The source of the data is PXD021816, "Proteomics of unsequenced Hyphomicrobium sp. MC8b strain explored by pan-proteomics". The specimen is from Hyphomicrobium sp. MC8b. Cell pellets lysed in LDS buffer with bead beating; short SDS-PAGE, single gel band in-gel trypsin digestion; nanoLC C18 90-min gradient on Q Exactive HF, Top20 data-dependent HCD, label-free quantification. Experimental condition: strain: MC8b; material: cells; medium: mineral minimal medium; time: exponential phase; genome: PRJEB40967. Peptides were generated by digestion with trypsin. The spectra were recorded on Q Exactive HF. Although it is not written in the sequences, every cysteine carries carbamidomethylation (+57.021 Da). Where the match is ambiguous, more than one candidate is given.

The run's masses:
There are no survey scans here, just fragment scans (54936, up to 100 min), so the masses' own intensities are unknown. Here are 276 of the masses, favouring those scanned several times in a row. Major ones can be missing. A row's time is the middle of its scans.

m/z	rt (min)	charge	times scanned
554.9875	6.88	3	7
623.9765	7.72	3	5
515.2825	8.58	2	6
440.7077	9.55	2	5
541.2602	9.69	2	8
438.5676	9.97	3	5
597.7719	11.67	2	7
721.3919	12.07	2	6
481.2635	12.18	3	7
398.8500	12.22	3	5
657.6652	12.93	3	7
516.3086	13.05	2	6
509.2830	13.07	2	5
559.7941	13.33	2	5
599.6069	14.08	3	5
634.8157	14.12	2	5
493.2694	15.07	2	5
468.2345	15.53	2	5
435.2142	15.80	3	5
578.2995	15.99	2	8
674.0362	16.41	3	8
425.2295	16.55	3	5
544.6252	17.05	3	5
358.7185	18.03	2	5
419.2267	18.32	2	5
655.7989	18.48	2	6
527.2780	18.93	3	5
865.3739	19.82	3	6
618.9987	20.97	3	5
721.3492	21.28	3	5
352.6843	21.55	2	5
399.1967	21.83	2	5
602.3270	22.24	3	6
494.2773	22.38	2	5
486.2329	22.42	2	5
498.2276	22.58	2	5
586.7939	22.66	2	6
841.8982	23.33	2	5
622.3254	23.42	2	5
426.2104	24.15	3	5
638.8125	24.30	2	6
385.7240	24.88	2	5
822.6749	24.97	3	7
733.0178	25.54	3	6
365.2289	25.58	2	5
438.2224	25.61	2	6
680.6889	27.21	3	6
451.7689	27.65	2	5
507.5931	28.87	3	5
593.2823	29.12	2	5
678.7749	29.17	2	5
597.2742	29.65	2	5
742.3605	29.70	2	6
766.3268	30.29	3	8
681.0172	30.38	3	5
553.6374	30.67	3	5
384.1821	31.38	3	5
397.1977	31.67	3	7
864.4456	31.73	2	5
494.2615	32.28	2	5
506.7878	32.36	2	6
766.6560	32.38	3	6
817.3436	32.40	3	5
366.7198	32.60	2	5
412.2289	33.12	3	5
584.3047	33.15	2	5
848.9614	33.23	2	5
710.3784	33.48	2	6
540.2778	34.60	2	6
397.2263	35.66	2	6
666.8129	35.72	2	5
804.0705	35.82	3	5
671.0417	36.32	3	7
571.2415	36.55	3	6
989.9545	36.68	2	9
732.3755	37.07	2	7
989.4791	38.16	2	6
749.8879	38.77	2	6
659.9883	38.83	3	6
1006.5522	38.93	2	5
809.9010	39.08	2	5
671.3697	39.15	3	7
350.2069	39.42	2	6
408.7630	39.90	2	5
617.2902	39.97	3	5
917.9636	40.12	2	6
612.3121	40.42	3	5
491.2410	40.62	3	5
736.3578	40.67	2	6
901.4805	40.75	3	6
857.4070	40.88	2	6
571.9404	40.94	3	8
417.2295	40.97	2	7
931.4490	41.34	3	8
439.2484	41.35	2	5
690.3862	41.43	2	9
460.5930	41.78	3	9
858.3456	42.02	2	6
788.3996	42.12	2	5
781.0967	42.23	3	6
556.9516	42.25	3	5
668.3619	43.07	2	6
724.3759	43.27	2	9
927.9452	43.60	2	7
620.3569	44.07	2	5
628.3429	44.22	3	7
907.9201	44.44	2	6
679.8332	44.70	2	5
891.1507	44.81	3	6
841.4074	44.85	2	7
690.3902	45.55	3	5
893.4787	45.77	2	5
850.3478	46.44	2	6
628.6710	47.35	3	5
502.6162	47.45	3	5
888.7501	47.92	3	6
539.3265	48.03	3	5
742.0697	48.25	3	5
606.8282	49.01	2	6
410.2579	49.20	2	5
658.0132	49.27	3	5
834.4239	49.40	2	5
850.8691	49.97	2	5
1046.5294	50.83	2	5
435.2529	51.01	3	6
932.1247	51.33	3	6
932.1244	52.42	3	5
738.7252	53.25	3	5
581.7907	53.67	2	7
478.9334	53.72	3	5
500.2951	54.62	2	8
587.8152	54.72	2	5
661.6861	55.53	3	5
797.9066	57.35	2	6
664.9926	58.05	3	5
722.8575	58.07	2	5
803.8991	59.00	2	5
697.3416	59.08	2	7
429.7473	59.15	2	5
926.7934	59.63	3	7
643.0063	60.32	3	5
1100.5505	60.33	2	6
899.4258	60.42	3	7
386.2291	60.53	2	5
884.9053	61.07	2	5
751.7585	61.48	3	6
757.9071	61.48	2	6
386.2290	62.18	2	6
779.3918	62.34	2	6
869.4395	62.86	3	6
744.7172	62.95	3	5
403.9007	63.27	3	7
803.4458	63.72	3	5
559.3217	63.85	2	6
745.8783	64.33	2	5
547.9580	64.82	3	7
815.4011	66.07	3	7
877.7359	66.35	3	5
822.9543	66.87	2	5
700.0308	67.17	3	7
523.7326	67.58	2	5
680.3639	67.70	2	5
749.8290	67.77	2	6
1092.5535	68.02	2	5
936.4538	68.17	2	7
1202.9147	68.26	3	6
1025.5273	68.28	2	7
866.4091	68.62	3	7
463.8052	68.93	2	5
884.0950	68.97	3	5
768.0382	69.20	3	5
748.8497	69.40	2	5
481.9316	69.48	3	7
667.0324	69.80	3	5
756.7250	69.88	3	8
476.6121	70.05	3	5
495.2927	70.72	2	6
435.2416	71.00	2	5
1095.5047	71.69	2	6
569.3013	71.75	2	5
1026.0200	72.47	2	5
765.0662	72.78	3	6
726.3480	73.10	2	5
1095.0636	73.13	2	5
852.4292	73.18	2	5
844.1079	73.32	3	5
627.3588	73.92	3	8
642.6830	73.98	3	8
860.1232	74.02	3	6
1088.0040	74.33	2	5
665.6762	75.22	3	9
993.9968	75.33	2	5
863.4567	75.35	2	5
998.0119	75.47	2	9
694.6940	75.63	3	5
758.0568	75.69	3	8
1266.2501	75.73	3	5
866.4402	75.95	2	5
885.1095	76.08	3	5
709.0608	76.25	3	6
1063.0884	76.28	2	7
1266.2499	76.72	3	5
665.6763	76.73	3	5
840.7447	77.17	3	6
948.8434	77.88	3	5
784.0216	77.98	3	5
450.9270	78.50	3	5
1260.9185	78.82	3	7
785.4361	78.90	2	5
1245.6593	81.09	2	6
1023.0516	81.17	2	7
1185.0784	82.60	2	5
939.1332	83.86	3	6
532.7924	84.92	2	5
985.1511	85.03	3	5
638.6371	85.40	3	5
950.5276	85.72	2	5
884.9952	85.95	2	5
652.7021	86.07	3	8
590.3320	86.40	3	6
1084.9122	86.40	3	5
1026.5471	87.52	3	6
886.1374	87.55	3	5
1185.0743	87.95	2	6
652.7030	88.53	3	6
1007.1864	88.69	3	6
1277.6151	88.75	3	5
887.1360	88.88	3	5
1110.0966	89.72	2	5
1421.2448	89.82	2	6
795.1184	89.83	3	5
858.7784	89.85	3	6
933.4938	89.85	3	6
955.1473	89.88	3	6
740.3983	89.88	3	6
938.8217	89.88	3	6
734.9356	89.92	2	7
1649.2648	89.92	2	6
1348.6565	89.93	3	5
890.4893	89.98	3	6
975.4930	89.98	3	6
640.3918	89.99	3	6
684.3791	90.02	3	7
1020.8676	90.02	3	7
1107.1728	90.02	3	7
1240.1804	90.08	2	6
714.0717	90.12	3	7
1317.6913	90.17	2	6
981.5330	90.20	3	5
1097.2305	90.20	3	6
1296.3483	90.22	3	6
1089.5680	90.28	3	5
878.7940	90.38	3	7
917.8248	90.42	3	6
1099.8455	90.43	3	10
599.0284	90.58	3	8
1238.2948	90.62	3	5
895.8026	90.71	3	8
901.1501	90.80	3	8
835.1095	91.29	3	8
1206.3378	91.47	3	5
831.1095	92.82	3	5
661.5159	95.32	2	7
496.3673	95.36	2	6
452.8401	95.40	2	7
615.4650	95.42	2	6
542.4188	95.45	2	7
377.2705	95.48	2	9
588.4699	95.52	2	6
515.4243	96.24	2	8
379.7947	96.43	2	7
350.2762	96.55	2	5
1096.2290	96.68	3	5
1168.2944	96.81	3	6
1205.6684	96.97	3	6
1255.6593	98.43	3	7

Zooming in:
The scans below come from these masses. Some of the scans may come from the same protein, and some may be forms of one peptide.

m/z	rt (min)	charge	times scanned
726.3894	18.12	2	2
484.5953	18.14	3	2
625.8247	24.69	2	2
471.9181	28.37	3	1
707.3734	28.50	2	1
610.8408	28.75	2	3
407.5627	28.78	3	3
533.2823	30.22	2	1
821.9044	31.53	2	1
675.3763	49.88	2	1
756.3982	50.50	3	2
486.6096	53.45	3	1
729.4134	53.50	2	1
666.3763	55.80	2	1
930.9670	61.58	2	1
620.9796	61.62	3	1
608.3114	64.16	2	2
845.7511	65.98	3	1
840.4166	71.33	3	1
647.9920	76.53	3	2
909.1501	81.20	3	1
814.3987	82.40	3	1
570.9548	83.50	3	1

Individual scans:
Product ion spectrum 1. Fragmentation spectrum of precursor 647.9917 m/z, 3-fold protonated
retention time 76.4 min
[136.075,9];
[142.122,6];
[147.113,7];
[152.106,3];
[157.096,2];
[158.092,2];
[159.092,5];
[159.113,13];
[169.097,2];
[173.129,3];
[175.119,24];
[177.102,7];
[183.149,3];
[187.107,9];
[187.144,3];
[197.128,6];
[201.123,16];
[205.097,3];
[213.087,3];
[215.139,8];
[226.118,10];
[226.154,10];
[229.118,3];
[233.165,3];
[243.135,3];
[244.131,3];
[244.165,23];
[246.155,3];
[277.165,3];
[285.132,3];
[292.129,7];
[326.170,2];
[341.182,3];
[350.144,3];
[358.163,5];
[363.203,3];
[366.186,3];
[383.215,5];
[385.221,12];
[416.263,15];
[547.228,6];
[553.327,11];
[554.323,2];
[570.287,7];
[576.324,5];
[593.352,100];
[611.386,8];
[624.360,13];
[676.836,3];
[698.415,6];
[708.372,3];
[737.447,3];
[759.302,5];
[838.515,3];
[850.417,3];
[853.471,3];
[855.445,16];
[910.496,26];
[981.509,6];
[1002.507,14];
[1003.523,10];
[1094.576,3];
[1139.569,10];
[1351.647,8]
Peak assignments: 246.155 y2 +GR(+14.02) | 383.215 y3 +H | 593.352 y5 +PL | 708.372 y6 +D | 855.445 y7 +F | 1002.507 y8 +F | 1139.569 y9 +H | 570.287 y9^2 | 1351.647 y11 +PD | 187.107 b2 +VS | 244.131 b3 +G | 366.186 y3-17 | 576.324 y5-17 | 169.097 b2-18 | 226.118 b3-18 | 159.113 a2 | 173.129 internal-LS-28 | 177.102 internal-GF-28 | 201.123 internal-LS | 205.097 internal-GF | 213.087 internal-PD | 285.132 internal-HF | 292.129 internal-SGF | 326.170 internal-DPL | 350.144 internal-PDH | 547.228 internal-DHFF | 759.302 internal-PDHFFD
Possible peptides: {"VSGFLSPDHFFDPLHGR(+14.02)": 0.55, "something unlisted": 0.45}
Protein: a variant or close relative of Replicative DNA helicase (SAMN04488557_3983, A0A1I7NWA2, Hyphomicrobium facile), if the peptide is right

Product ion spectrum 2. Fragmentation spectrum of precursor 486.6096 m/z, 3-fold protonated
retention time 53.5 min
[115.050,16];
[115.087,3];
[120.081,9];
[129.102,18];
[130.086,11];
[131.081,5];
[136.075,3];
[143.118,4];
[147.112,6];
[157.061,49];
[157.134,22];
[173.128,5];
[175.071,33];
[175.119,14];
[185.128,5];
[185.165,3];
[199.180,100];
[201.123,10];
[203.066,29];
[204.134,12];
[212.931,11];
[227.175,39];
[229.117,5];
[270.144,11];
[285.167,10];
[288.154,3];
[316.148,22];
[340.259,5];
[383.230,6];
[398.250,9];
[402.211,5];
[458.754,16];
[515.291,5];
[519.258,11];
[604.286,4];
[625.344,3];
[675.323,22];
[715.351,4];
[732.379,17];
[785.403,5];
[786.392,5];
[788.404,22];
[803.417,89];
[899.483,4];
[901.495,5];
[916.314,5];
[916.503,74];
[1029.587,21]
Peak assignments: 147.112 y1 +K | 204.134 y2 +G | 519.258 y5 +PSM | 732.379 y7 +GR | 803.417 y8 +A | 402.211 y8^2 | 916.503 y9 +L | 458.754 y9^2 | 1029.587 y10 +I | 515.291 y10^2 | 203.066 b2 +SD | 316.148 b3 +L | 129.102 y1-18 | 130.086 y1-17 | 715.351 y7-17 | 785.403 y8-18 | 786.392 y8-17 | 899.483 y9-17 | 175.071 a2 | 288.154 a3 | 157.134 internal-LA-28 | 185.128 internal-LA | 199.180 internal-LI-28 | 201.123 internal-DL-28 | 227.175 internal-LI | 229.117 internal-DL | 285.167 internal-AGR | 340.259 internal-LII | 398.250 internal-LAGR
Possible peptides: {"SDLIILAGRPSMGK": 0.99}
Protein: Replicative DNA helicase (SAMN04488557_3983, A0A1I7NWA2, Hyphomicrobium facile)

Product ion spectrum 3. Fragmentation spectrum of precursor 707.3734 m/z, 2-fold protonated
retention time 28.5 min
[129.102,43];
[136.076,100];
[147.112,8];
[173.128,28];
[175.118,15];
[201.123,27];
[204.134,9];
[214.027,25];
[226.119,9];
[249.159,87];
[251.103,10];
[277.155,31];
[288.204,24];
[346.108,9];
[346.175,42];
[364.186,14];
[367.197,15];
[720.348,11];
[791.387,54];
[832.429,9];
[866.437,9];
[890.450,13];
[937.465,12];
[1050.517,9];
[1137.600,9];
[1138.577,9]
Peak assignments: 147.112 y1 +K | 204.134 y2 +G | 367.197 y3 +Y | 866.437 y7 | 937.465 y8 +A | 1137.600 y10 +SL | 277.155 b2 +LY | 364.186 b3 +S | 129.102 y1-18 | 346.175 b3-18 | 249.159 a2 | 173.128 internal-SL-28 | 201.123 internal-SL | 251.103 internal-YS | 136.076 immonium Y
Possible peptides: {"LYSLAEQNKYGK": 0.99}
Protein: Replicative DNA helicase (SAMN04488557_3983, A0A1I7NWA2, Hyphomicrobium facile)

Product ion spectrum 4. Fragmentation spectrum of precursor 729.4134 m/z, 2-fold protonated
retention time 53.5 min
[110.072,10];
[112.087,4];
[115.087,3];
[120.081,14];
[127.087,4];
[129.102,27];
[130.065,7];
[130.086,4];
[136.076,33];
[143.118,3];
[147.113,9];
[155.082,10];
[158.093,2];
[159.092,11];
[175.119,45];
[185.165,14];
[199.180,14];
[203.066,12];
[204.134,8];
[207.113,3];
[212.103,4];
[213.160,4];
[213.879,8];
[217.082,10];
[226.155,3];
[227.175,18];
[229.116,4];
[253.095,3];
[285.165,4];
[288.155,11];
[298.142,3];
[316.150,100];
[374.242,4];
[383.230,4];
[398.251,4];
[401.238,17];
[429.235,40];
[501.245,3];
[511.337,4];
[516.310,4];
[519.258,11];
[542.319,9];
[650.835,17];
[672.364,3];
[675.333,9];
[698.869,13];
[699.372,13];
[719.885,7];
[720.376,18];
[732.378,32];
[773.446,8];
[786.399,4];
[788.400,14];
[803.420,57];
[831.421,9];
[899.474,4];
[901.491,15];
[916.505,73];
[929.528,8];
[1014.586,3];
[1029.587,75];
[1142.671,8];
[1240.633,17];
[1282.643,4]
Same neutral mass as scan 2, at another charge and at about the same time. Shared peaks include scan 2's b3, y1, y2, y5, y7, y8, y9 and y10.
Peak assignments: 147.113 y1 +K | 204.134 y2 +G | 519.258 y5 +PSM | 732.378 y7 +GR | 803.420 y8 +A | 916.505 y9 +L | 1029.587 y10 +I | 1142.671 y11 +I | 203.066 b2 +SD | 316.150 b3 +L | 429.235 b4 +I | 542.319 b5 +I | 129.102 y1-18 | 130.086 y1-17 | 501.245 y5-18 | 786.399 y8-17 | 899.474 y9-17 | 298.142 b3-18 | 288.155 a3 | 401.238 a4 | 199.180 internal-LI-28 | 227.175 internal-LI | 229.116 internal-DL | 285.165 internal-AGR | 398.251 internal-LAGR | 112.087 immonium R-17
Possible peptides: {"SDLIILAGRPSMGK": 0.99}
Protein: Replicative DNA helicase (SAMN04488557_3983, A0A1I7NWA2, Hyphomicrobium facile)

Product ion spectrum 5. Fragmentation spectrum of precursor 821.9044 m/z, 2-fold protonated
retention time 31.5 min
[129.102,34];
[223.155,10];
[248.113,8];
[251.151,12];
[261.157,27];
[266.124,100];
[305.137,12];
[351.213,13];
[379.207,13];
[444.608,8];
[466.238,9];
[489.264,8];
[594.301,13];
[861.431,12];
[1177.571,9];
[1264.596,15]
Peak assignments: 261.157 y2 +NK | 489.264 y4 +LD | 861.431 y8 | 1177.571 y12 | 1264.596 y13 +S | 266.124 b3 +AGH | 379.207 b4 +L | 466.238 b5 +S | 594.301 b7 +GA | 129.102 y1-18 | 248.113 b3-18 | 351.213 a4 | 223.155 internal-HL-28 | 251.151 internal-HL
Possible peptides: {"AGHLSGASTGLSDLDNK": 0.90}
Protein: Replicative DNA helicase (SAMN04488557_3983, A0A1I7NWA2, Hyphomicrobium facile)

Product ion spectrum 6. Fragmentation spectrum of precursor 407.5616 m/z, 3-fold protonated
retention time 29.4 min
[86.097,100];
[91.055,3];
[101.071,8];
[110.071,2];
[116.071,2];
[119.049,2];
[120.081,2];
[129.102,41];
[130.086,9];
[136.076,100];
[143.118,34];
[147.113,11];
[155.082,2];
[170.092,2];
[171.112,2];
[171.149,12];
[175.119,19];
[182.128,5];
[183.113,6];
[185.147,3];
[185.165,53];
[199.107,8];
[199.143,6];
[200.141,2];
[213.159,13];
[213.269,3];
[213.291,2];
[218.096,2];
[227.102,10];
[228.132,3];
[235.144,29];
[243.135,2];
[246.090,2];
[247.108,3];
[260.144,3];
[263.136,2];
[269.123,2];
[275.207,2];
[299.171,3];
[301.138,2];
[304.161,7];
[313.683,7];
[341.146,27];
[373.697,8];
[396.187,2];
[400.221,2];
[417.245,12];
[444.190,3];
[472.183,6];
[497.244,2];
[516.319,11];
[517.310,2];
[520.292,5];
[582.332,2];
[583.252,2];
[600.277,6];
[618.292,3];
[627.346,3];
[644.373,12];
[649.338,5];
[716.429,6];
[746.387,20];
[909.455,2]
Peak assignments: 147.113 y1 +K | 275.207 y2 +K | 520.292 y4 +NM | 649.338 y5 +E | 746.387 y6 +P | 373.697 y6^2 | 909.455 y7 +Y | 213.159 b2 +LV | 129.102 y1-18 | 130.086 y1-17 | 185.165 a2 | 171.149 internal-VV-28 | 199.107 internal-PE-28 | 199.143 internal-VV | 218.096 internal-NM-28 | 227.102 internal-PE | 246.090 internal-NM | 260.144 internal-MK | 341.146 internal-PEN | 472.183 internal-PENM | 600.277 internal-PENMK | 86.097 immonium L/I | 136.076 immonium Y
Possible peptides: {"LVVYPENMKK": 0.99}
Protein: Adenylosuccinate lyase (HYPDE_33463, N0BE12, Hyphomicrobium denitrificans)

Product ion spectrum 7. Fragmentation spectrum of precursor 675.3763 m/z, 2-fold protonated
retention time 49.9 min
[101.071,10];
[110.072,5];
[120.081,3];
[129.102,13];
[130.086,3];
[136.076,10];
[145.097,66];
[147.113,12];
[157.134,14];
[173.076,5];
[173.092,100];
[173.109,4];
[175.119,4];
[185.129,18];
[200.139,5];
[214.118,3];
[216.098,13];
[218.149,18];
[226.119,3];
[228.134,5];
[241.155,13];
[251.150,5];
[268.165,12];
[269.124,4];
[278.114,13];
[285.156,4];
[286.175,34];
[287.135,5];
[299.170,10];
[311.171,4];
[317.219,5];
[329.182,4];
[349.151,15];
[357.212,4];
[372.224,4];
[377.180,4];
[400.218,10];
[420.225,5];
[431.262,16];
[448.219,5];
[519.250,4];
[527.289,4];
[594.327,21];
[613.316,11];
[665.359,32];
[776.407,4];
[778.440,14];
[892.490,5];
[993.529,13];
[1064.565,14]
Peak assignments: 147.113 y1 +K | 218.149 y2 +A | 317.219 y3 +V | 431.262 y4 +N | 594.327 y5 +Y | 665.359 y6 +A | 778.440 y7 +I | 892.490 y8 +N | 993.529 y9 +T | 1064.565 y10 +A | 173.092 b2 +TA | 286.175 b3 +L | 357.212 b4 +A | 129.102 y1-18 | 130.086 y1-17 | 200.139 y2-18 | 268.165 b3-18 | 145.097 a2 | 157.134 internal-AL-28 | 185.129 internal-AL | 214.118 internal-NV | 216.098 internal-TN | 228.134 internal-NI | 269.124 internal-ATN-18 | 278.114 internal-YN | 285.156 internal-NVA | 287.135 internal-ATN | 299.170 internal-NIA | 311.171 internal-TNI-18 | 329.182 internal-TNI | 349.151 internal-AYN | 377.180 internal-YNV | 400.218 internal-LATN | 448.219 internal-AYNV | 136.076 immonium Y
Possible peptides: {"TALATNIAYNVAK": 0.99}
Protein: a variant or close relative of Replicative DNA helicase (SAMN04488557_3983, A0A1I7NWA2, Hyphomicrobium facile)

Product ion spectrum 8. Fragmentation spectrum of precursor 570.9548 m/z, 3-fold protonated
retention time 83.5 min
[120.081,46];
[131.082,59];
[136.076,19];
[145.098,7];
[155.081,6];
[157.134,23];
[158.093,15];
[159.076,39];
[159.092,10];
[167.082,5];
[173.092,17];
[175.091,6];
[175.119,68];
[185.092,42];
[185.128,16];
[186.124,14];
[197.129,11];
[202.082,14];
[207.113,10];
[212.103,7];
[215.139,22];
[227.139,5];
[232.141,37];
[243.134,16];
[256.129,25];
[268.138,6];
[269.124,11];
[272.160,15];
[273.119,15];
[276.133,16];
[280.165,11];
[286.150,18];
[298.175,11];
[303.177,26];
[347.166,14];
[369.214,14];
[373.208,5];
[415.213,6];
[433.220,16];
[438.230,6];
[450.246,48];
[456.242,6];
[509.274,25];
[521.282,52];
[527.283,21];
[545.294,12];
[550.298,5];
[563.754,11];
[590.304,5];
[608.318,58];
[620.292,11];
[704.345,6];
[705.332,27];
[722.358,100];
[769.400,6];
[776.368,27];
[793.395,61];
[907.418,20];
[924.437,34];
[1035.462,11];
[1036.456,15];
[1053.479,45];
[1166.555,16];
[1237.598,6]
Peak assignments: 175.119 y1 +R | 303.177 y2 +Q | 450.246 y3 +F | 521.282 y4 +A | 608.318 y5 +S | 722.358 y6 +N | 793.395 y7 +A | 924.437 y8 +M | 1053.479 y9 +E | 1166.555 y10 +I | 1237.598 y11 +A | 159.076 b2 +SA | 272.160 b3 +L | 373.208 b4 +T | 545.294 b6 +TA | 158.093 y1-17 | 286.150 y2-17 | 433.220 y3-17 | 590.304 y5-18 | 704.345 y6-18 | 705.332 y6-17 | 776.368 y7-17 | 907.418 y8-17 | 1035.462 y9-18 | 1036.456 y9-17 | 456.242 b5-18 | 527.283 b6-18 | 131.082 a2 | 145.098 internal-TA-28 | 155.081 internal-TA-18 | 157.134 internal-AL-28 | 173.092 internal-TA | 185.128 internal-AL | 197.129 internal-LT-18 | 202.082 internal-NS | 215.139 internal-LT | 243.134 internal-IE | 273.119 internal-ANS | 276.133 internal-FQ | 120.081 immonium F
Possible peptides: {"SALTTAIEMANSAFQR": 0.99}
Protein: a variant or close relative of Replicative DNA helicase (SAMN04488557_3983, A0A1I7NWA2, Hyphomicrobium facile)

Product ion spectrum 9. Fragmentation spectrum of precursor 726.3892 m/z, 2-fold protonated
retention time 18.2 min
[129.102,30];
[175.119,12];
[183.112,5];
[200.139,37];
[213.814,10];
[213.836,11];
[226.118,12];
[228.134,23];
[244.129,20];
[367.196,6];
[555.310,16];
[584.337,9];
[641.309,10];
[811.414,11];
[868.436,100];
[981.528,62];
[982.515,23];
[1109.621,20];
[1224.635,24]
Peak assignments: 175.119 y1 +R | 641.309 y5 | 811.414 y7 +GL | 868.436 y8 +G | 981.528 y9 +L | 1109.621 y10 +K | 555.310 y10^2 | 1224.635 y11 +D | 228.134 b2 +NL | 584.337 b5 +DKL | 200.139 a2 | 244.129 internal-DK
Possible peptides: {"NLDKLGGLHNSQR": 0.99}
Protein: Adenylosuccinate lyase (HYPDE_33463, N0BE12, Hyphomicrobium denitrificans)

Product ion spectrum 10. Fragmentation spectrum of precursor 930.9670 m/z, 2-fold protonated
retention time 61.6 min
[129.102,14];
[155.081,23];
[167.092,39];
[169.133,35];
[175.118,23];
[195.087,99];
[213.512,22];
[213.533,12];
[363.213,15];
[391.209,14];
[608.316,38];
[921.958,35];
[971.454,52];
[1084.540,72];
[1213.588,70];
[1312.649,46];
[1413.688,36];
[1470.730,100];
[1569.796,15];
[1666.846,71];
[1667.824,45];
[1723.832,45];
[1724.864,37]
Peak assignments: 175.118 y1 +R | 608.316 y5 | 971.454 y8 +SFE | 1084.540 y9 +L | 1213.588 y10 +E | 1312.649 y11 +V | 1413.688 y12 +T | 1470.730 y13 +G | 1569.796 y14 +V | 1666.846 y15 +P | 1723.832 y16 +G | 195.087 b2 +HG | 391.209 b4 +PV | 167.092 a2 | 363.213 a4 | 921.958 precursor-18^2 | 155.081 internal-GP
Possible peptides: {"HGPVGTVELSFEGQFTR": 0.98}
Protein: a variant or close relative of Replicative DNA helicase (SAMN04488557_3983, A0A1I7NWA2, Hyphomicrobium facile)

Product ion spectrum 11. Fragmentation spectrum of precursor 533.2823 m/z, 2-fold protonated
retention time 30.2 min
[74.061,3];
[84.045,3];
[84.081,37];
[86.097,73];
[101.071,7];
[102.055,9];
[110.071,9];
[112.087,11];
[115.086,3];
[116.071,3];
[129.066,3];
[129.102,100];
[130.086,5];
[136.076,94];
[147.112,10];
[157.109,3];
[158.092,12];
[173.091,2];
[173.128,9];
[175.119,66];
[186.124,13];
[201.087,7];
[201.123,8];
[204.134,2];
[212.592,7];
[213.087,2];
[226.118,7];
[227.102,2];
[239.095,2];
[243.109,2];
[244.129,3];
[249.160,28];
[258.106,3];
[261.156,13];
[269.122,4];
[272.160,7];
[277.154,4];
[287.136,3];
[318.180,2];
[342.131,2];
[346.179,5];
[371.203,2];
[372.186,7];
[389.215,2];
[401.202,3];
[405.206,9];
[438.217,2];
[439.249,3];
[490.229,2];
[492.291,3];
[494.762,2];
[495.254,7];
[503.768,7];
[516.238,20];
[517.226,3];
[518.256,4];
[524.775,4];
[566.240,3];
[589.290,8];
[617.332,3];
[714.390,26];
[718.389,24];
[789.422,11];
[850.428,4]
Against scan 3, the neutral mass is about 348.18 Da lighter. Shared peaks include scan 3's b2 and y1. Moved by the same mass: that scan's y7 to 518.256 (y4 here), y8 to 589.290 (y5 here), y10 to 789.422 (y7 here).
Peak assignments: 147.112 y1 +K | 261.156 y2 +N | 389.215 y3 +Q | 518.256 y4 +E | 589.290 y5 +A | 789.422 y7 +SL | 277.154 b2 +LY | 129.102 y1-18 | 130.086 y1-17 | 244.129 y2-17 | 371.203 y3-18 | 372.186 y3-17 | 346.179 b3-18 | 249.160 a2 | 524.775 precursor-17^2 | 272.160 internal-SLA | 401.202 internal-SLAE | 84.045 immonium E-18 | 84.081 immonium K-17 | 86.097 immonium L/I | 101.071 immonium Q | 102.055 immonium E | 136.076 immonium Y
Possible peptides: {"LYSLAEQNK": 0.90}
Protein: Replicative DNA helicase (SAMN04488557_3983, A0A1I7NWA2, Hyphomicrobium facile)

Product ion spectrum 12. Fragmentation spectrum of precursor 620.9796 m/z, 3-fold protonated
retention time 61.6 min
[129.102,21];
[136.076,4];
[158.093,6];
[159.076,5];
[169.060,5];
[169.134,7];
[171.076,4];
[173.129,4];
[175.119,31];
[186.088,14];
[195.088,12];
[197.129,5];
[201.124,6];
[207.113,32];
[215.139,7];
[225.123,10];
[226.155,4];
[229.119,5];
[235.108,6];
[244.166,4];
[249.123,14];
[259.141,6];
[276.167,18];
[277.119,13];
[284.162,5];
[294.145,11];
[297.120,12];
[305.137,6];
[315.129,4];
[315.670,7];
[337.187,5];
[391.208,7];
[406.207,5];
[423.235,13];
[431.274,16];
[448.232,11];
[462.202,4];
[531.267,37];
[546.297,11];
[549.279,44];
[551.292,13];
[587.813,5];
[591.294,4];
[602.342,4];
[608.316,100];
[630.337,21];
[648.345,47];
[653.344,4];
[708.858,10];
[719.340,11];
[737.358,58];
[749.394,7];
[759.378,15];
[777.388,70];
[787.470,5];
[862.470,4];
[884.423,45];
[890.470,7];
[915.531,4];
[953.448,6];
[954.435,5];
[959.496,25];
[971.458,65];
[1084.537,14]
The same neutral mass as scan 10, at another charge and at about the same time. Shared peaks include that scan's b2, b4, y1, y5, y8 and y9.
Peak assignments: 175.119 y1 +R | 276.167 y2 +T | 423.235 y3 +F | 551.292 y4 +Q | 608.316 y5 +G | 737.358 y6 +E | 884.423 y7 +F | 971.458 y8 +S | 1084.537 y9 +L | 195.088 b2 +HG | 391.208 b4 +PV | 448.232 b5 +G | 549.279 b6 +T | 648.345 b7 +V | 777.388 b8 +E | 890.470 b9 +L | 158.093 y1-17 | 259.141 y2-17 | 406.207 y3-17 | 591.294 y5-17 | 719.340 y6-18 | 953.448 y8-18 | 954.435 y8-17 | 531.267 b6-18 | 630.337 b7-18 | 315.670 b7-18^2 | 759.378 b8-18 | 959.496 b10-18 | 749.394 a8 | 159.076 internal-GT | 169.134 internal-PV-28 | 173.129 internal-TV-28 | 186.088 internal-GQ | 197.129 internal-PV | 201.124 internal-TV | 207.113 internal-SF-28 | 229.119 internal-VE | 235.108 internal-SF | 249.123 internal-FT | 277.119 internal-FE | 297.120 internal-EGQ-18 | 315.129 internal-EGQ
Possible peptides: {"HGPVGTVELSFEGQFTR": 0.99}
Protein: a variant or close relative of Replicative DNA helicase (SAMN04488557_3983, A0A1I7NWA2, Hyphomicrobium facile)

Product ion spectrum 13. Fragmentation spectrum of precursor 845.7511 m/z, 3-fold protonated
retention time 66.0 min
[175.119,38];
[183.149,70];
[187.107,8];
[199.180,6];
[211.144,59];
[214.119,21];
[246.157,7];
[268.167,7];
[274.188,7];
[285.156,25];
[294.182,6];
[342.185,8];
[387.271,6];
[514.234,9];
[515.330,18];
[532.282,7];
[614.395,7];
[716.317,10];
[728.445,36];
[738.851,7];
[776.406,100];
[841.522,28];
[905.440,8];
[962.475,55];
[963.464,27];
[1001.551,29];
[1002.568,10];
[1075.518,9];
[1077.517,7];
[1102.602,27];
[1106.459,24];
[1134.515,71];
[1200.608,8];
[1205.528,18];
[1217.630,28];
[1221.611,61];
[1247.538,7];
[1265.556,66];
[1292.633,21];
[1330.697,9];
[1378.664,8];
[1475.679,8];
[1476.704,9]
Peak assignments: 175.119 y1 +R | 274.188 y2 +V | 387.271 y3 +L | 515.330 y4 +Q | 614.395 y5 +V | 728.445 y6 +N | 841.522 y7 +L | 1001.551 y8 +C | 1102.602 y9 +T | 1217.630 y10 +D | 1330.697 y11 +L | 716.317 b6 | 1106.459 b10 | 1205.528 b11 +V | 1200.608 y10-17
Possible peptides: {"FVHQGM(+15.99)TSSDVLDTCLNVQLVR": 0.99}
Protein: Adenylosuccinate lyase (HYPDE_33463, N0BE12, Hyphomicrobium denitrificans)

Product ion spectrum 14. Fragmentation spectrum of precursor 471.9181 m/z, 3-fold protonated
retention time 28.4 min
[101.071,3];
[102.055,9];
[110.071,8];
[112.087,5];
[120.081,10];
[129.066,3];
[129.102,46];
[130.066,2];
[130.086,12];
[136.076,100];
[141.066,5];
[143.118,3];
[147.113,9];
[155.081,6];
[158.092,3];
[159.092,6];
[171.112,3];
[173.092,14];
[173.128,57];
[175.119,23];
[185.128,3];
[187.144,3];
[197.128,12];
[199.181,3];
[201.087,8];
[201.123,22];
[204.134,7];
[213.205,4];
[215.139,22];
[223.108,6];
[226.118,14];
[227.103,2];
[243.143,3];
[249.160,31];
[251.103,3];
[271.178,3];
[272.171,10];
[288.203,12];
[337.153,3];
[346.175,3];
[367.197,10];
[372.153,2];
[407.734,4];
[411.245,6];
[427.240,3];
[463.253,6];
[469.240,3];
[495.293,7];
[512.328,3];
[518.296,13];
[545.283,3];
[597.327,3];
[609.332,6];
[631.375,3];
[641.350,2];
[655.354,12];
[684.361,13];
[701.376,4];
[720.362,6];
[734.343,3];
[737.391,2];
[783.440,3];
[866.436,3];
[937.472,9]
The same neutral mass as scan 3, in a different charge state and at about the same time. Recurring here: scan 3's y1, y2, y3, y7 and y8.
Peak assignments: 147.113 y1 +K | 204.134 y2 +G | 367.197 y3 +Y | 495.293 y4 +K | 609.332 y5 +N | 737.391 y6 +Q | 866.436 y7 +E | 937.472 y8 +A | 469.240 y8^2 | 129.102 y1-18 | 130.086 y1-17 | 720.362 y6-17 | 346.175 b3-18 | 249.160 a2 | 372.153 internal-EQN | 101.071 immonium Q | 102.055 immonium E | 136.076 immonium Y
Possible peptides: {"LYSLAEQNKYGK": 0.98}
Protein: Replicative DNA helicase (SAMN04488557_3983, A0A1I7NWA2, Hyphomicrobium facile)

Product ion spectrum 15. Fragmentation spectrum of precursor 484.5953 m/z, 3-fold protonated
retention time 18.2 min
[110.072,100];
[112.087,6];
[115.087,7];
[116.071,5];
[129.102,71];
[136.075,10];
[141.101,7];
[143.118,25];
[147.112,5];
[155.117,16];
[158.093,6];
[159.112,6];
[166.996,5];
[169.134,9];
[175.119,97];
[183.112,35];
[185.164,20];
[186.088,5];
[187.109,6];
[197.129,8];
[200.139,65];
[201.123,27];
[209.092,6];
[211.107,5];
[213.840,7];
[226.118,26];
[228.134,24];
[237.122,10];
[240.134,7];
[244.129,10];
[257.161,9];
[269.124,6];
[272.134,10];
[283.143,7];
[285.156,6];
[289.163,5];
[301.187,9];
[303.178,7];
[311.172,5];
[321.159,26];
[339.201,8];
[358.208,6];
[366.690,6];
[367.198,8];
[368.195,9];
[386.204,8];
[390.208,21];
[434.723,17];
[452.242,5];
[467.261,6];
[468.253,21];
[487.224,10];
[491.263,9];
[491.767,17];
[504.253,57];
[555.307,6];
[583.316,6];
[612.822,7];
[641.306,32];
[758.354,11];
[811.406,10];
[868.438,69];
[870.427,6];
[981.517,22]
Same neutral mass as scan 9, at another charge and at about the same time. Recurring here: scan 9's b2, y1, y5, y7, y8, y9 and y10^2.
Peak assignments: 175.119 y1 +R | 303.178 y2 +Q | 390.208 y3 +S | 504.253 y4 +N | 641.306 y5 +H | 321.159 y5^2 | 811.406 y7 +GL | 868.438 y8 +G | 434.723 y8^2 | 981.517 y9 +L | 491.263 y9^2 | 555.307 y10^2 +K | 612.822 y11^2 +D | 228.134 b2 +NL | 158.093 y1-17 | 487.224 y4-17 | 211.107 b2-17 | 200.139 a2 | 244.129 internal-DK | 110.072 immonium H | 112.087 immonium R-17
Possible peptides: {"NLDKLGGLHNSQR": 0.99}
Protein: Adenylosuccinate lyase (HYPDE_33463, N0BE12, Hyphomicrobium denitrificans)

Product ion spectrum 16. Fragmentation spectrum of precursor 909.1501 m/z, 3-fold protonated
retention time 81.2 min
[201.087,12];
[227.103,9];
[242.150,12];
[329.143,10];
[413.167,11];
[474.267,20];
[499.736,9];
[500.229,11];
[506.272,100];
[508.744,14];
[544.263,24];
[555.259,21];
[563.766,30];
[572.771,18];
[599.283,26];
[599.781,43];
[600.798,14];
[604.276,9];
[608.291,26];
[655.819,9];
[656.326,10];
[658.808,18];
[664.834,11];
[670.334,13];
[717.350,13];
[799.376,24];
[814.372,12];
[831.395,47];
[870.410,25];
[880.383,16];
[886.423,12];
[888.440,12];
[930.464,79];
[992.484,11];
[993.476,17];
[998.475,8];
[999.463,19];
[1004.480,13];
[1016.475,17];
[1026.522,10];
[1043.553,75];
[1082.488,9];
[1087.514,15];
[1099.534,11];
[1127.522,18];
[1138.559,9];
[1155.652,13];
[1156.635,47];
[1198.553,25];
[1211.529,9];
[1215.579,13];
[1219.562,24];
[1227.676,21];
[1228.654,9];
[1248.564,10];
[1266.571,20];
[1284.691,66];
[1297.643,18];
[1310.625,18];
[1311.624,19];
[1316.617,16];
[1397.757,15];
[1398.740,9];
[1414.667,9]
Peak assignments: 474.267 y4 | 717.350 y6 +NE | 831.395 y7 +N | 930.464 y8 +V | 1043.553 y9 +L | 1156.635 y10 +I | 1227.676 y11 +A | 1284.691 y12 +G | 1397.757 y13 +L | 1016.475 b9 | 508.744 b9^2 | 572.771 b10^2 +Q | 1215.579 b11 +A | 608.291 b11^2 | 664.834 b12^2 +L | 814.372 y7-17 | 1026.522 y9-17 | 670.334 b6-17 | 799.376 b7-17 | 870.410 b8-17 | 998.475 b9-18 | 999.463 b9-17 | 499.736 b9-18^2 | 500.229 b9-17^2 | 1127.522 b10-17 | 563.766 b10-18^2 | 1198.553 b11-17 | 599.283 b11-18^2 | 599.781 b11-17^2 | 1311.624 b12-17 | 655.819 b12-18^2 | 656.326 b12-17^2 | 201.087 internal-EA | 242.150 internal-LGA | 329.143 internal-AEQ
Possible peptides: {"QPPHNLEAEQALLGAILVNNEALDR": 0.99}
Protein: Replicative DNA helicase (SAMN04488557_3983, A0A1I7NWA2, Hyphomicrobium facile)

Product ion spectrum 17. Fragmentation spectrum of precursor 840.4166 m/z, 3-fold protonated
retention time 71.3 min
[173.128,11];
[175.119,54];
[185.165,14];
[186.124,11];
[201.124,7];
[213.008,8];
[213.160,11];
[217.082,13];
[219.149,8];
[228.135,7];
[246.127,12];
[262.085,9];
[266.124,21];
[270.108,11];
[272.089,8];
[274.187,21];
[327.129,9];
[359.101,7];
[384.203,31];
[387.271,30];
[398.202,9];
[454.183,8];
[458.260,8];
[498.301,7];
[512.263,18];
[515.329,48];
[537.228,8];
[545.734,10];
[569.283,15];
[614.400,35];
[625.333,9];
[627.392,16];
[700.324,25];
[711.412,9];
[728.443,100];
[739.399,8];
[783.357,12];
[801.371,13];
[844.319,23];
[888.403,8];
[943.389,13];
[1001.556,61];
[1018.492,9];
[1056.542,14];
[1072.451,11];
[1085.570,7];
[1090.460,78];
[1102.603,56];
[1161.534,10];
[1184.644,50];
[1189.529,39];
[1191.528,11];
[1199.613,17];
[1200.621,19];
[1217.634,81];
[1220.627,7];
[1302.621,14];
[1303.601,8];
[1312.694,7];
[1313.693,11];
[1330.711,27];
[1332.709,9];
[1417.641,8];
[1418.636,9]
Compared with scan 13, the neutral mass is about 16.00 Da lighter. The peaks in common include scan 13's y3, y4, y5, y6, y8, y9, y10 and y11. Moved by the same mass: that scan's b6 to 700.324, b10 to 1090.460, b11 to 1189.529.
Peak assignments: 175.119 y1 +R | 274.187 y2 +V | 387.271 y3 +L | 515.329 y4 +Q | 614.400 y5 +V | 728.443 y6 +N | 1001.556 y8 +CL | 1102.603 y9 +T | 1217.634 y10 +D | 1330.711 y11 +L | 384.203 b3 +FVH | 512.263 b4 +Q | 569.283 b5 +G | 700.324 b6 +M | 801.371 b7 +T | 888.403 b8 +S | 1090.460 b10 +SD | 545.734 b10^2 | 1189.529 b11 +V | 1302.621 b12 +L | 1417.641 b13 +D | 498.301 y4-17 | 711.412 y6-17 | 1085.570 y9-17 | 1199.613 y10-18 | 1312.694 y11-18 | 1313.693 y11-17 | 783.357 b7-18 | 1072.451 b10-18 | 219.149 a2 | 1161.534 a11 | 185.165 internal-VL-28 | 213.160 internal-VL | 217.082 internal-DT | 228.135 internal-LN | 262.085 internal-TC | 266.124 internal-HQ | 454.183 internal-HQGM | 1200.621 y10-18 13C | 1418.636 b13 13C
Possible peptides: {"FVHQGMTSSDVLDTCLNVQLVR": 0.99}
Protein: Adenylosuccinate lyase (HYPDE_33463, N0BE12, Hyphomicrobium denitrificans)

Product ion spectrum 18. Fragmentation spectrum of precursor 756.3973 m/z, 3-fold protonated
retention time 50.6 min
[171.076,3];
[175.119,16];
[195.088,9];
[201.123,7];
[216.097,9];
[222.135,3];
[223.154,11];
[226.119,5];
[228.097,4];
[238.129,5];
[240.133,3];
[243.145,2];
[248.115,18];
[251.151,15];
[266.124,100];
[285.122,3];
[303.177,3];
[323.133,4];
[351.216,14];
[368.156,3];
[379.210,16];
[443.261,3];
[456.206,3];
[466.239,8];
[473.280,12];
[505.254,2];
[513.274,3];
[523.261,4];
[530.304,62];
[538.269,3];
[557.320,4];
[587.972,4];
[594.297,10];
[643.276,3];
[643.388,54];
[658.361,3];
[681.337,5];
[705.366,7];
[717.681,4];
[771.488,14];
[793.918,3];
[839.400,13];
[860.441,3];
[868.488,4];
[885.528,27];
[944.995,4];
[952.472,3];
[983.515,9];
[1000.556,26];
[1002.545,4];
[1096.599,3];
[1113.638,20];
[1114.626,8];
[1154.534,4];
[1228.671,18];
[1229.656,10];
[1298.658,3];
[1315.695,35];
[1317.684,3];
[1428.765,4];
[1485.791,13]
Against scan 5, this peptide measures about 624.38 Da heavier. Recurring here: that scan's b3, b4, b5 and b7. Shifted by that mass: that scan's y2 to 885.528 (y8 here), y4 to 1113.638 (y10 here), y8 to 1485.791 (y14 here).
Peak assignments: 175.119 y1 +R | 303.177 y2 +Q | 473.280 y4 +GL | 530.304 y5 +G | 643.388 y6 +L | 771.488 y7 +K | 885.528 y8 +N | 443.261 y8^2 | 1000.556 y9 +D | 1113.638 y10 +L | 557.320 y10^2 | 1228.671 y11 +D | 1315.695 y12 +S | 658.361 y12^2 | 1428.765 y13 +L | 1485.791 y14 +G | 793.918 y15^2 +T | 944.995 y19^2 | 266.124 b3 +AGH | 379.210 b4 +L | 466.239 b5 +S | 523.261 b6 +G | 594.297 b7 +A | 681.337 b8 +S | 839.400 b10 +TG | 952.472 b11 +L | 1154.534 b13 +SD | 513.274 y5-17 | 868.488 y8-17 | 983.515 y9-17 | 1096.599 y10-17 | 1298.658 y12-17 | 248.115 b3-18 | 505.254 b6-18 | 860.441 b18-18^2 | 238.129 a3 | 351.216 a4 | 195.088 internal-GH | 201.123 internal-LS | 216.097 internal-SGA | 223.154 internal-HL-28 | 243.145 internal-NK | 251.151 internal-HL
Possible peptides: {"AGHLSGASTGLSDLDNKLGGLQR": 0.99}
Protein: Replicative DNA helicase (SAMN04488557_3983, A0A1I7NWA2, Hyphomicrobium facile)

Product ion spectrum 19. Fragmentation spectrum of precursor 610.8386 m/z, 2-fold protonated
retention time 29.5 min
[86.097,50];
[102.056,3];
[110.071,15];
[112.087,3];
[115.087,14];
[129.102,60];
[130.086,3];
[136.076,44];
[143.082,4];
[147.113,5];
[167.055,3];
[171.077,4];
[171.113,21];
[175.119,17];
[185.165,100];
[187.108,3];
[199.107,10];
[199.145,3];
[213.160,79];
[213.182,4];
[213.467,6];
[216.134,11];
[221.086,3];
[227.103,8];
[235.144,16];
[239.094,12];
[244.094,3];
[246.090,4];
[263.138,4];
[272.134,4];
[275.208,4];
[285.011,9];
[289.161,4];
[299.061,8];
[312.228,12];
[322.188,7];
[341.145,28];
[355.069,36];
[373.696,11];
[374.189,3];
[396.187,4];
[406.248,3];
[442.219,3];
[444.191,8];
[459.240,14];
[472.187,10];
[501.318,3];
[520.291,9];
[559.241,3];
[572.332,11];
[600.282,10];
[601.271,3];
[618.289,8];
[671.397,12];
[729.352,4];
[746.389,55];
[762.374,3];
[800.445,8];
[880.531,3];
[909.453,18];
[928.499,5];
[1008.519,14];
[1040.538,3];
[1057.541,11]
The same neutral mass as scan 6, in a different charge state and at about the same time. The peaks in common include scan 6's b2, y1, y2, y4, y6, y6^2 and y7.
Peak assignments: 147.113 y1 +K | 275.208 y2 +K | 406.248 y3 +M | 520.291 y4 +N | 746.389 y6 +PE | 373.696 y6^2 | 909.453 y7 +Y | 1008.519 y8 +V | 213.160 b2 +LV | 312.228 b3 +V | 129.102 y1-18 | 130.086 y1-17 | 1057.541 b9-17 | 185.165 a2 | 199.107 internal-PE-28 | 199.145 internal-VV | 227.103 internal-PE | 235.144 internal-VY-28 | 244.094 internal-EN | 246.090 internal-NM | 263.138 internal-VY | 341.145 internal-PEN | 472.187 internal-PENM | 600.282 internal-PENMK | 86.097 immonium L/I | 102.056 immonium E | 136.076 immonium Y
Possible peptides: {"LVVYPENMKK": 0.99}
Protein: Adenylosuccinate lyase (HYPDE_33463, N0BE12, Hyphomicrobium denitrificans)

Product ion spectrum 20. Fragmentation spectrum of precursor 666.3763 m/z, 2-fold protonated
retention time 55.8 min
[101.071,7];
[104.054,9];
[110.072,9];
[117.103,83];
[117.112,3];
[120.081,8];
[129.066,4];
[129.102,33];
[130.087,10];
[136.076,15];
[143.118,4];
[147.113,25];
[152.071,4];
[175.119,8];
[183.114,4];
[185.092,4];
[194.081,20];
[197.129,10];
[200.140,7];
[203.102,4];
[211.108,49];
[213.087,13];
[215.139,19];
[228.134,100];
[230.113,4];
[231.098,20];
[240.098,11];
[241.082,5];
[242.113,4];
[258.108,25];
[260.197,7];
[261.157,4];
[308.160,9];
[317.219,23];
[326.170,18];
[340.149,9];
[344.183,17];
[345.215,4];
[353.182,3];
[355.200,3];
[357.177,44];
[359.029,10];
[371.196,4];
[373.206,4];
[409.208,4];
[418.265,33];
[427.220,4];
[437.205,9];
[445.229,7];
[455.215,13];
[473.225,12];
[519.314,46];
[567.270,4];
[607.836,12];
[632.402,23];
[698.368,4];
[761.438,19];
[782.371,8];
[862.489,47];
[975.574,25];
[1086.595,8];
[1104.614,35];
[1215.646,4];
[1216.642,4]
Peak assignments: 147.113 y1 +K | 260.197 y2 +L | 317.219 y3 +G | 418.265 y4 +T | 519.314 y5 +T | 632.402 y6 +I | 761.438 y7 +E | 862.489 y8 +T | 975.574 y9 +I | 1104.614 y10 +E | 228.134 b2 +VQ | 357.177 b3 +E | 129.102 y1-18 | 130.087 y1-17 | 1215.646 y11-17 | 607.836 y11-18^2 | 211.108 b2-17 | 340.149 b3-17 | 200.140 a2 | 185.092 internal-TT-18 | 197.129 internal-IT-18 | 203.102 internal-TT | 213.087 internal-TE-18 | 215.139 internal-IT | 230.113 internal-QE-28 | 231.098 internal-TE | 240.098 internal-QE-18 | 258.108 internal-QE | 326.170 internal-EIT-18 | 344.183 internal-EIT | 373.206 internal-ITTG | 445.229 internal-TEIT | 473.225 internal-EITE | 101.071 immonium Q | 1216.642 y11-17 13C
Possible peptides: {"VQEITEITTGLK": 0.99}
Protein: Replicative DNA helicase (SAMN04488557_3983, A0A1I7NWA2, Hyphomicrobium facile)

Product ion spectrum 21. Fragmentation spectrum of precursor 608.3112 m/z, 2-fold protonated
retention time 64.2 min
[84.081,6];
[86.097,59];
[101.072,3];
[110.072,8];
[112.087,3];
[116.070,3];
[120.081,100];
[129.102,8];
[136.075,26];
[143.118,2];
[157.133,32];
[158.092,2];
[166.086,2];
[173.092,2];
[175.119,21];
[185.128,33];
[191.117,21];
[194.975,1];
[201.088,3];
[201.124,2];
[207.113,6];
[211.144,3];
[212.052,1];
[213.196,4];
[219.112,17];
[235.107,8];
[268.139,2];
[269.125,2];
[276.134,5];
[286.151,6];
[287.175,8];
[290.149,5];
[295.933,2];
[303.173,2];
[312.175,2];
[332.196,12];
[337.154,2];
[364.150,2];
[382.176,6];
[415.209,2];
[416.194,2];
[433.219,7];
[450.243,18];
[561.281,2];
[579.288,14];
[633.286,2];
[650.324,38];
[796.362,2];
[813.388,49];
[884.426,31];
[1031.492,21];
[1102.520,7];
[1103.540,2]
Peak assignments: 175.119 y1 +R | 303.173 y2 +Q | 450.243 y3 +F | 579.288 y4 +E | 650.324 y5 +A | 813.388 y6 +Y | 884.426 y7 +A | 1031.492 y8 +F | 1102.520 y9 +A | 185.128 b2 +LA | 332.196 b3 +F | 158.092 y1-17 | 286.151 y2-17 | 433.219 y3-17 | 561.281 y4-18 | 796.362 y6-17 | 157.133 a2 | 173.092 internal-AE-28 | 191.117 internal-AF-28 | 201.088 internal-AE | 207.113 internal-AY-28 | 219.112 internal-AF | 235.107 internal-AY | 276.134 internal-FQ | 290.149 internal-AFA | 364.150 internal-YAE | 382.176 internal-FAY | 86.097 immonium L/I | 101.072 immonium Q | 112.087 immonium R-17 | 120.081 immonium F | 136.075 immonium Y
Possible peptides: {"LAFAYAEFQR": 0.99}
Protein: Adenylosuccinate lyase (HYPDE_33463, N0BE12, Hyphomicrobium denitrificans)

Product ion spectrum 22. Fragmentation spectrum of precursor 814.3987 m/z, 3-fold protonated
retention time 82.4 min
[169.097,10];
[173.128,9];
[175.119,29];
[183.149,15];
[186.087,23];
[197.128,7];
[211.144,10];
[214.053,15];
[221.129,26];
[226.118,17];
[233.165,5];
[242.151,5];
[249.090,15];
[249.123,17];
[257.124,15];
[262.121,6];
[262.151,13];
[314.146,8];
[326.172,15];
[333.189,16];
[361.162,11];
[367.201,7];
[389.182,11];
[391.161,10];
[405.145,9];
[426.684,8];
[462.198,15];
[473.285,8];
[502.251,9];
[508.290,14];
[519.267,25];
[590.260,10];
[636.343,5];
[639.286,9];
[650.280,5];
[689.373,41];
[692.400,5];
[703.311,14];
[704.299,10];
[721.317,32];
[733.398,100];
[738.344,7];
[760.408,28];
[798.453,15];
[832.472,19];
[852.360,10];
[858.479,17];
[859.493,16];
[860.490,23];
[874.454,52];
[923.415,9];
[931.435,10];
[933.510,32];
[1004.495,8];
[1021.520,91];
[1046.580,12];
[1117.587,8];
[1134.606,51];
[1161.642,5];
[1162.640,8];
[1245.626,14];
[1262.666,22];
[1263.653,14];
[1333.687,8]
Peak assignments: 175.119 y1 +R | 508.290 y4 +YLG | 636.343 y5 +Q | 733.398 y6 +P | 367.201 y6^2 | 832.472 y7 +V | 933.510 y8 +T | 249.123 b2 +TF | 639.286 b5 +FEN | 738.344 b6 +V | 721.317 b6-17 | 221.129 a2 | 326.172 internal-VEP | 389.182 internal-PQY | 391.161 internal-FEN
Possible peptides: {"TFFENVEPIDANMTVPQYLGR": 0.90}
Protein: Replicative DNA helicase (SAMN04488557_3983, A0A1I7NWA2, Hyphomicrobium facile)

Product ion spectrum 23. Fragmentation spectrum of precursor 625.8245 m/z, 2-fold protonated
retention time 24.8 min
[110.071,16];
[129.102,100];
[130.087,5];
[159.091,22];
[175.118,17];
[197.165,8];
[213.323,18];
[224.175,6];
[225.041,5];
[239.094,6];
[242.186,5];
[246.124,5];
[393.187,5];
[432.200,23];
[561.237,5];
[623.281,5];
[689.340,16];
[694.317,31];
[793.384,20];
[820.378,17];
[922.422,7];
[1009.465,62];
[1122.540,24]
Peak assignments: 175.118 y1 +R | 393.187 y3 +MS | 623.281 y5 +SE(+14.02) | 694.317 y6 +A | 793.384 y7 +V | 922.422 y8 +E | 1009.465 y9 +S | 1122.540 y10 +L | 242.186 b2 +KL | 224.175 b2-18
Possible peptides: {"KLSEVASE(+14.02)MSR": 0.85, "something unlisted": 0.15}
Protein: Replicative DNA helicase (SAMN04488557_3983, A0A1I7NWA2, Hyphomicrobium facile)

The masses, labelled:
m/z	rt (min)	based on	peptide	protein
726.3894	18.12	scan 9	NLDKLGGLHNSQR	Adenylosuccinate lyase (N0BE12)
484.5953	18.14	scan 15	NLDKLGGLHNSQR	Adenylosuccinate lyase (N0BE12)
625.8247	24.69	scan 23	KLSEVASE(+14.02)MSR	Replicative DNA helicase (A0A1I7NWA2)
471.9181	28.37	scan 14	LYSLAEQNKYGK	Replicative DNA helicase (A0A1I7NWA2)
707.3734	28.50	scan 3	LYSLAEQNKYGK	Replicative DNA helicase (A0A1I7NWA2)
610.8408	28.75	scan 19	LVVYPENMKK	Adenylosuccinate lyase (N0BE12)
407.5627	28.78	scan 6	LVVYPENMKK	Adenylosuccinate lyase (N0BE12)
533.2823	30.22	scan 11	LYSLAEQNK	Replicative DNA helicase (A0A1I7NWA2)
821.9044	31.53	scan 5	AGHLSGASTGLSDLDNK	Replicative DNA helicase (A0A1I7NWA2)
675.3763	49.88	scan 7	TALATNIAYNVAK	a variant or close relative of Replicative DNA helicase (A0A1I7NWA2)
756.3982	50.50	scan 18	AGHLSGASTGLSDLDNKLGGLQR	Replicative DNA helicase (A0A1I7NWA2)
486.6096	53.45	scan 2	SDLIILAGRPSMGK	Replicative DNA helicase (A0A1I7NWA2)
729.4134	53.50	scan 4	SDLIILAGRPSMGK	Replicative DNA helicase (A0A1I7NWA2)
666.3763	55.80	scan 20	VQEITEITTGLK	Replicative DNA helicase (A0A1I7NWA2)
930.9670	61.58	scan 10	HGPVGTVELSFEGQFTR	a variant or close relative of Replicative DNA helicase (A0A1I7NWA2)
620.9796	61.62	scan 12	HGPVGTVELSFEGQFTR	a variant or close relative of Replicative DNA helicase (A0A1I7NWA2)
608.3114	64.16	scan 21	LAFAYAEFQR	Adenylosuccinate lyase (N0BE12)
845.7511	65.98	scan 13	FVHQGM(+15.99)TSSDVLDTCLNVQLVR	Adenylosuccinate lyase (N0BE12)
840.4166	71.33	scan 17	FVHQGMTSSDVLDTCLNVQLVR	Adenylosuccinate lyase (N0BE12)
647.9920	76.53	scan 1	VSGFLSPDHFFDPLHGR(+14.02) (uncertain)	a variant or close relative of Replicative DNA helicase (A0A1I7NWA2), if the peptide is right
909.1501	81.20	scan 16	QPPHNLEAEQALLGAILVNNEALDR	Replicative DNA helicase (A0A1I7NWA2)
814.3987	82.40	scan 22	TFFENVEPIDANMTVPQYLGR	Replicative DNA helicase (A0A1I7NWA2)
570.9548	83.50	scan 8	SALTTAIEMANSAFQR	a variant or close relative of Replicative DNA helicase (A0A1I7NWA2)

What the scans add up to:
- Scans 2, 3, 4, 5, 7, 8, 10, 11, 12, 14, 16, 18, 20, 22 and 23: 12 peptides of Replicative DNA helicase (SAMN04488557_3983, A0A1I7NWA2, Hyphomicrobium facile) or of its close relatives. Scan 1 may belong here too.
- Scans 6, 9, 13, 15, 17, 19 and 21: 4 peptides of Adenylosuccinate lyase (HYPDE_33463, N0BE12, Hyphomicrobium denitrificans). These scans cover residues 90-111, 157-166 and 337-359 of its 435 residues.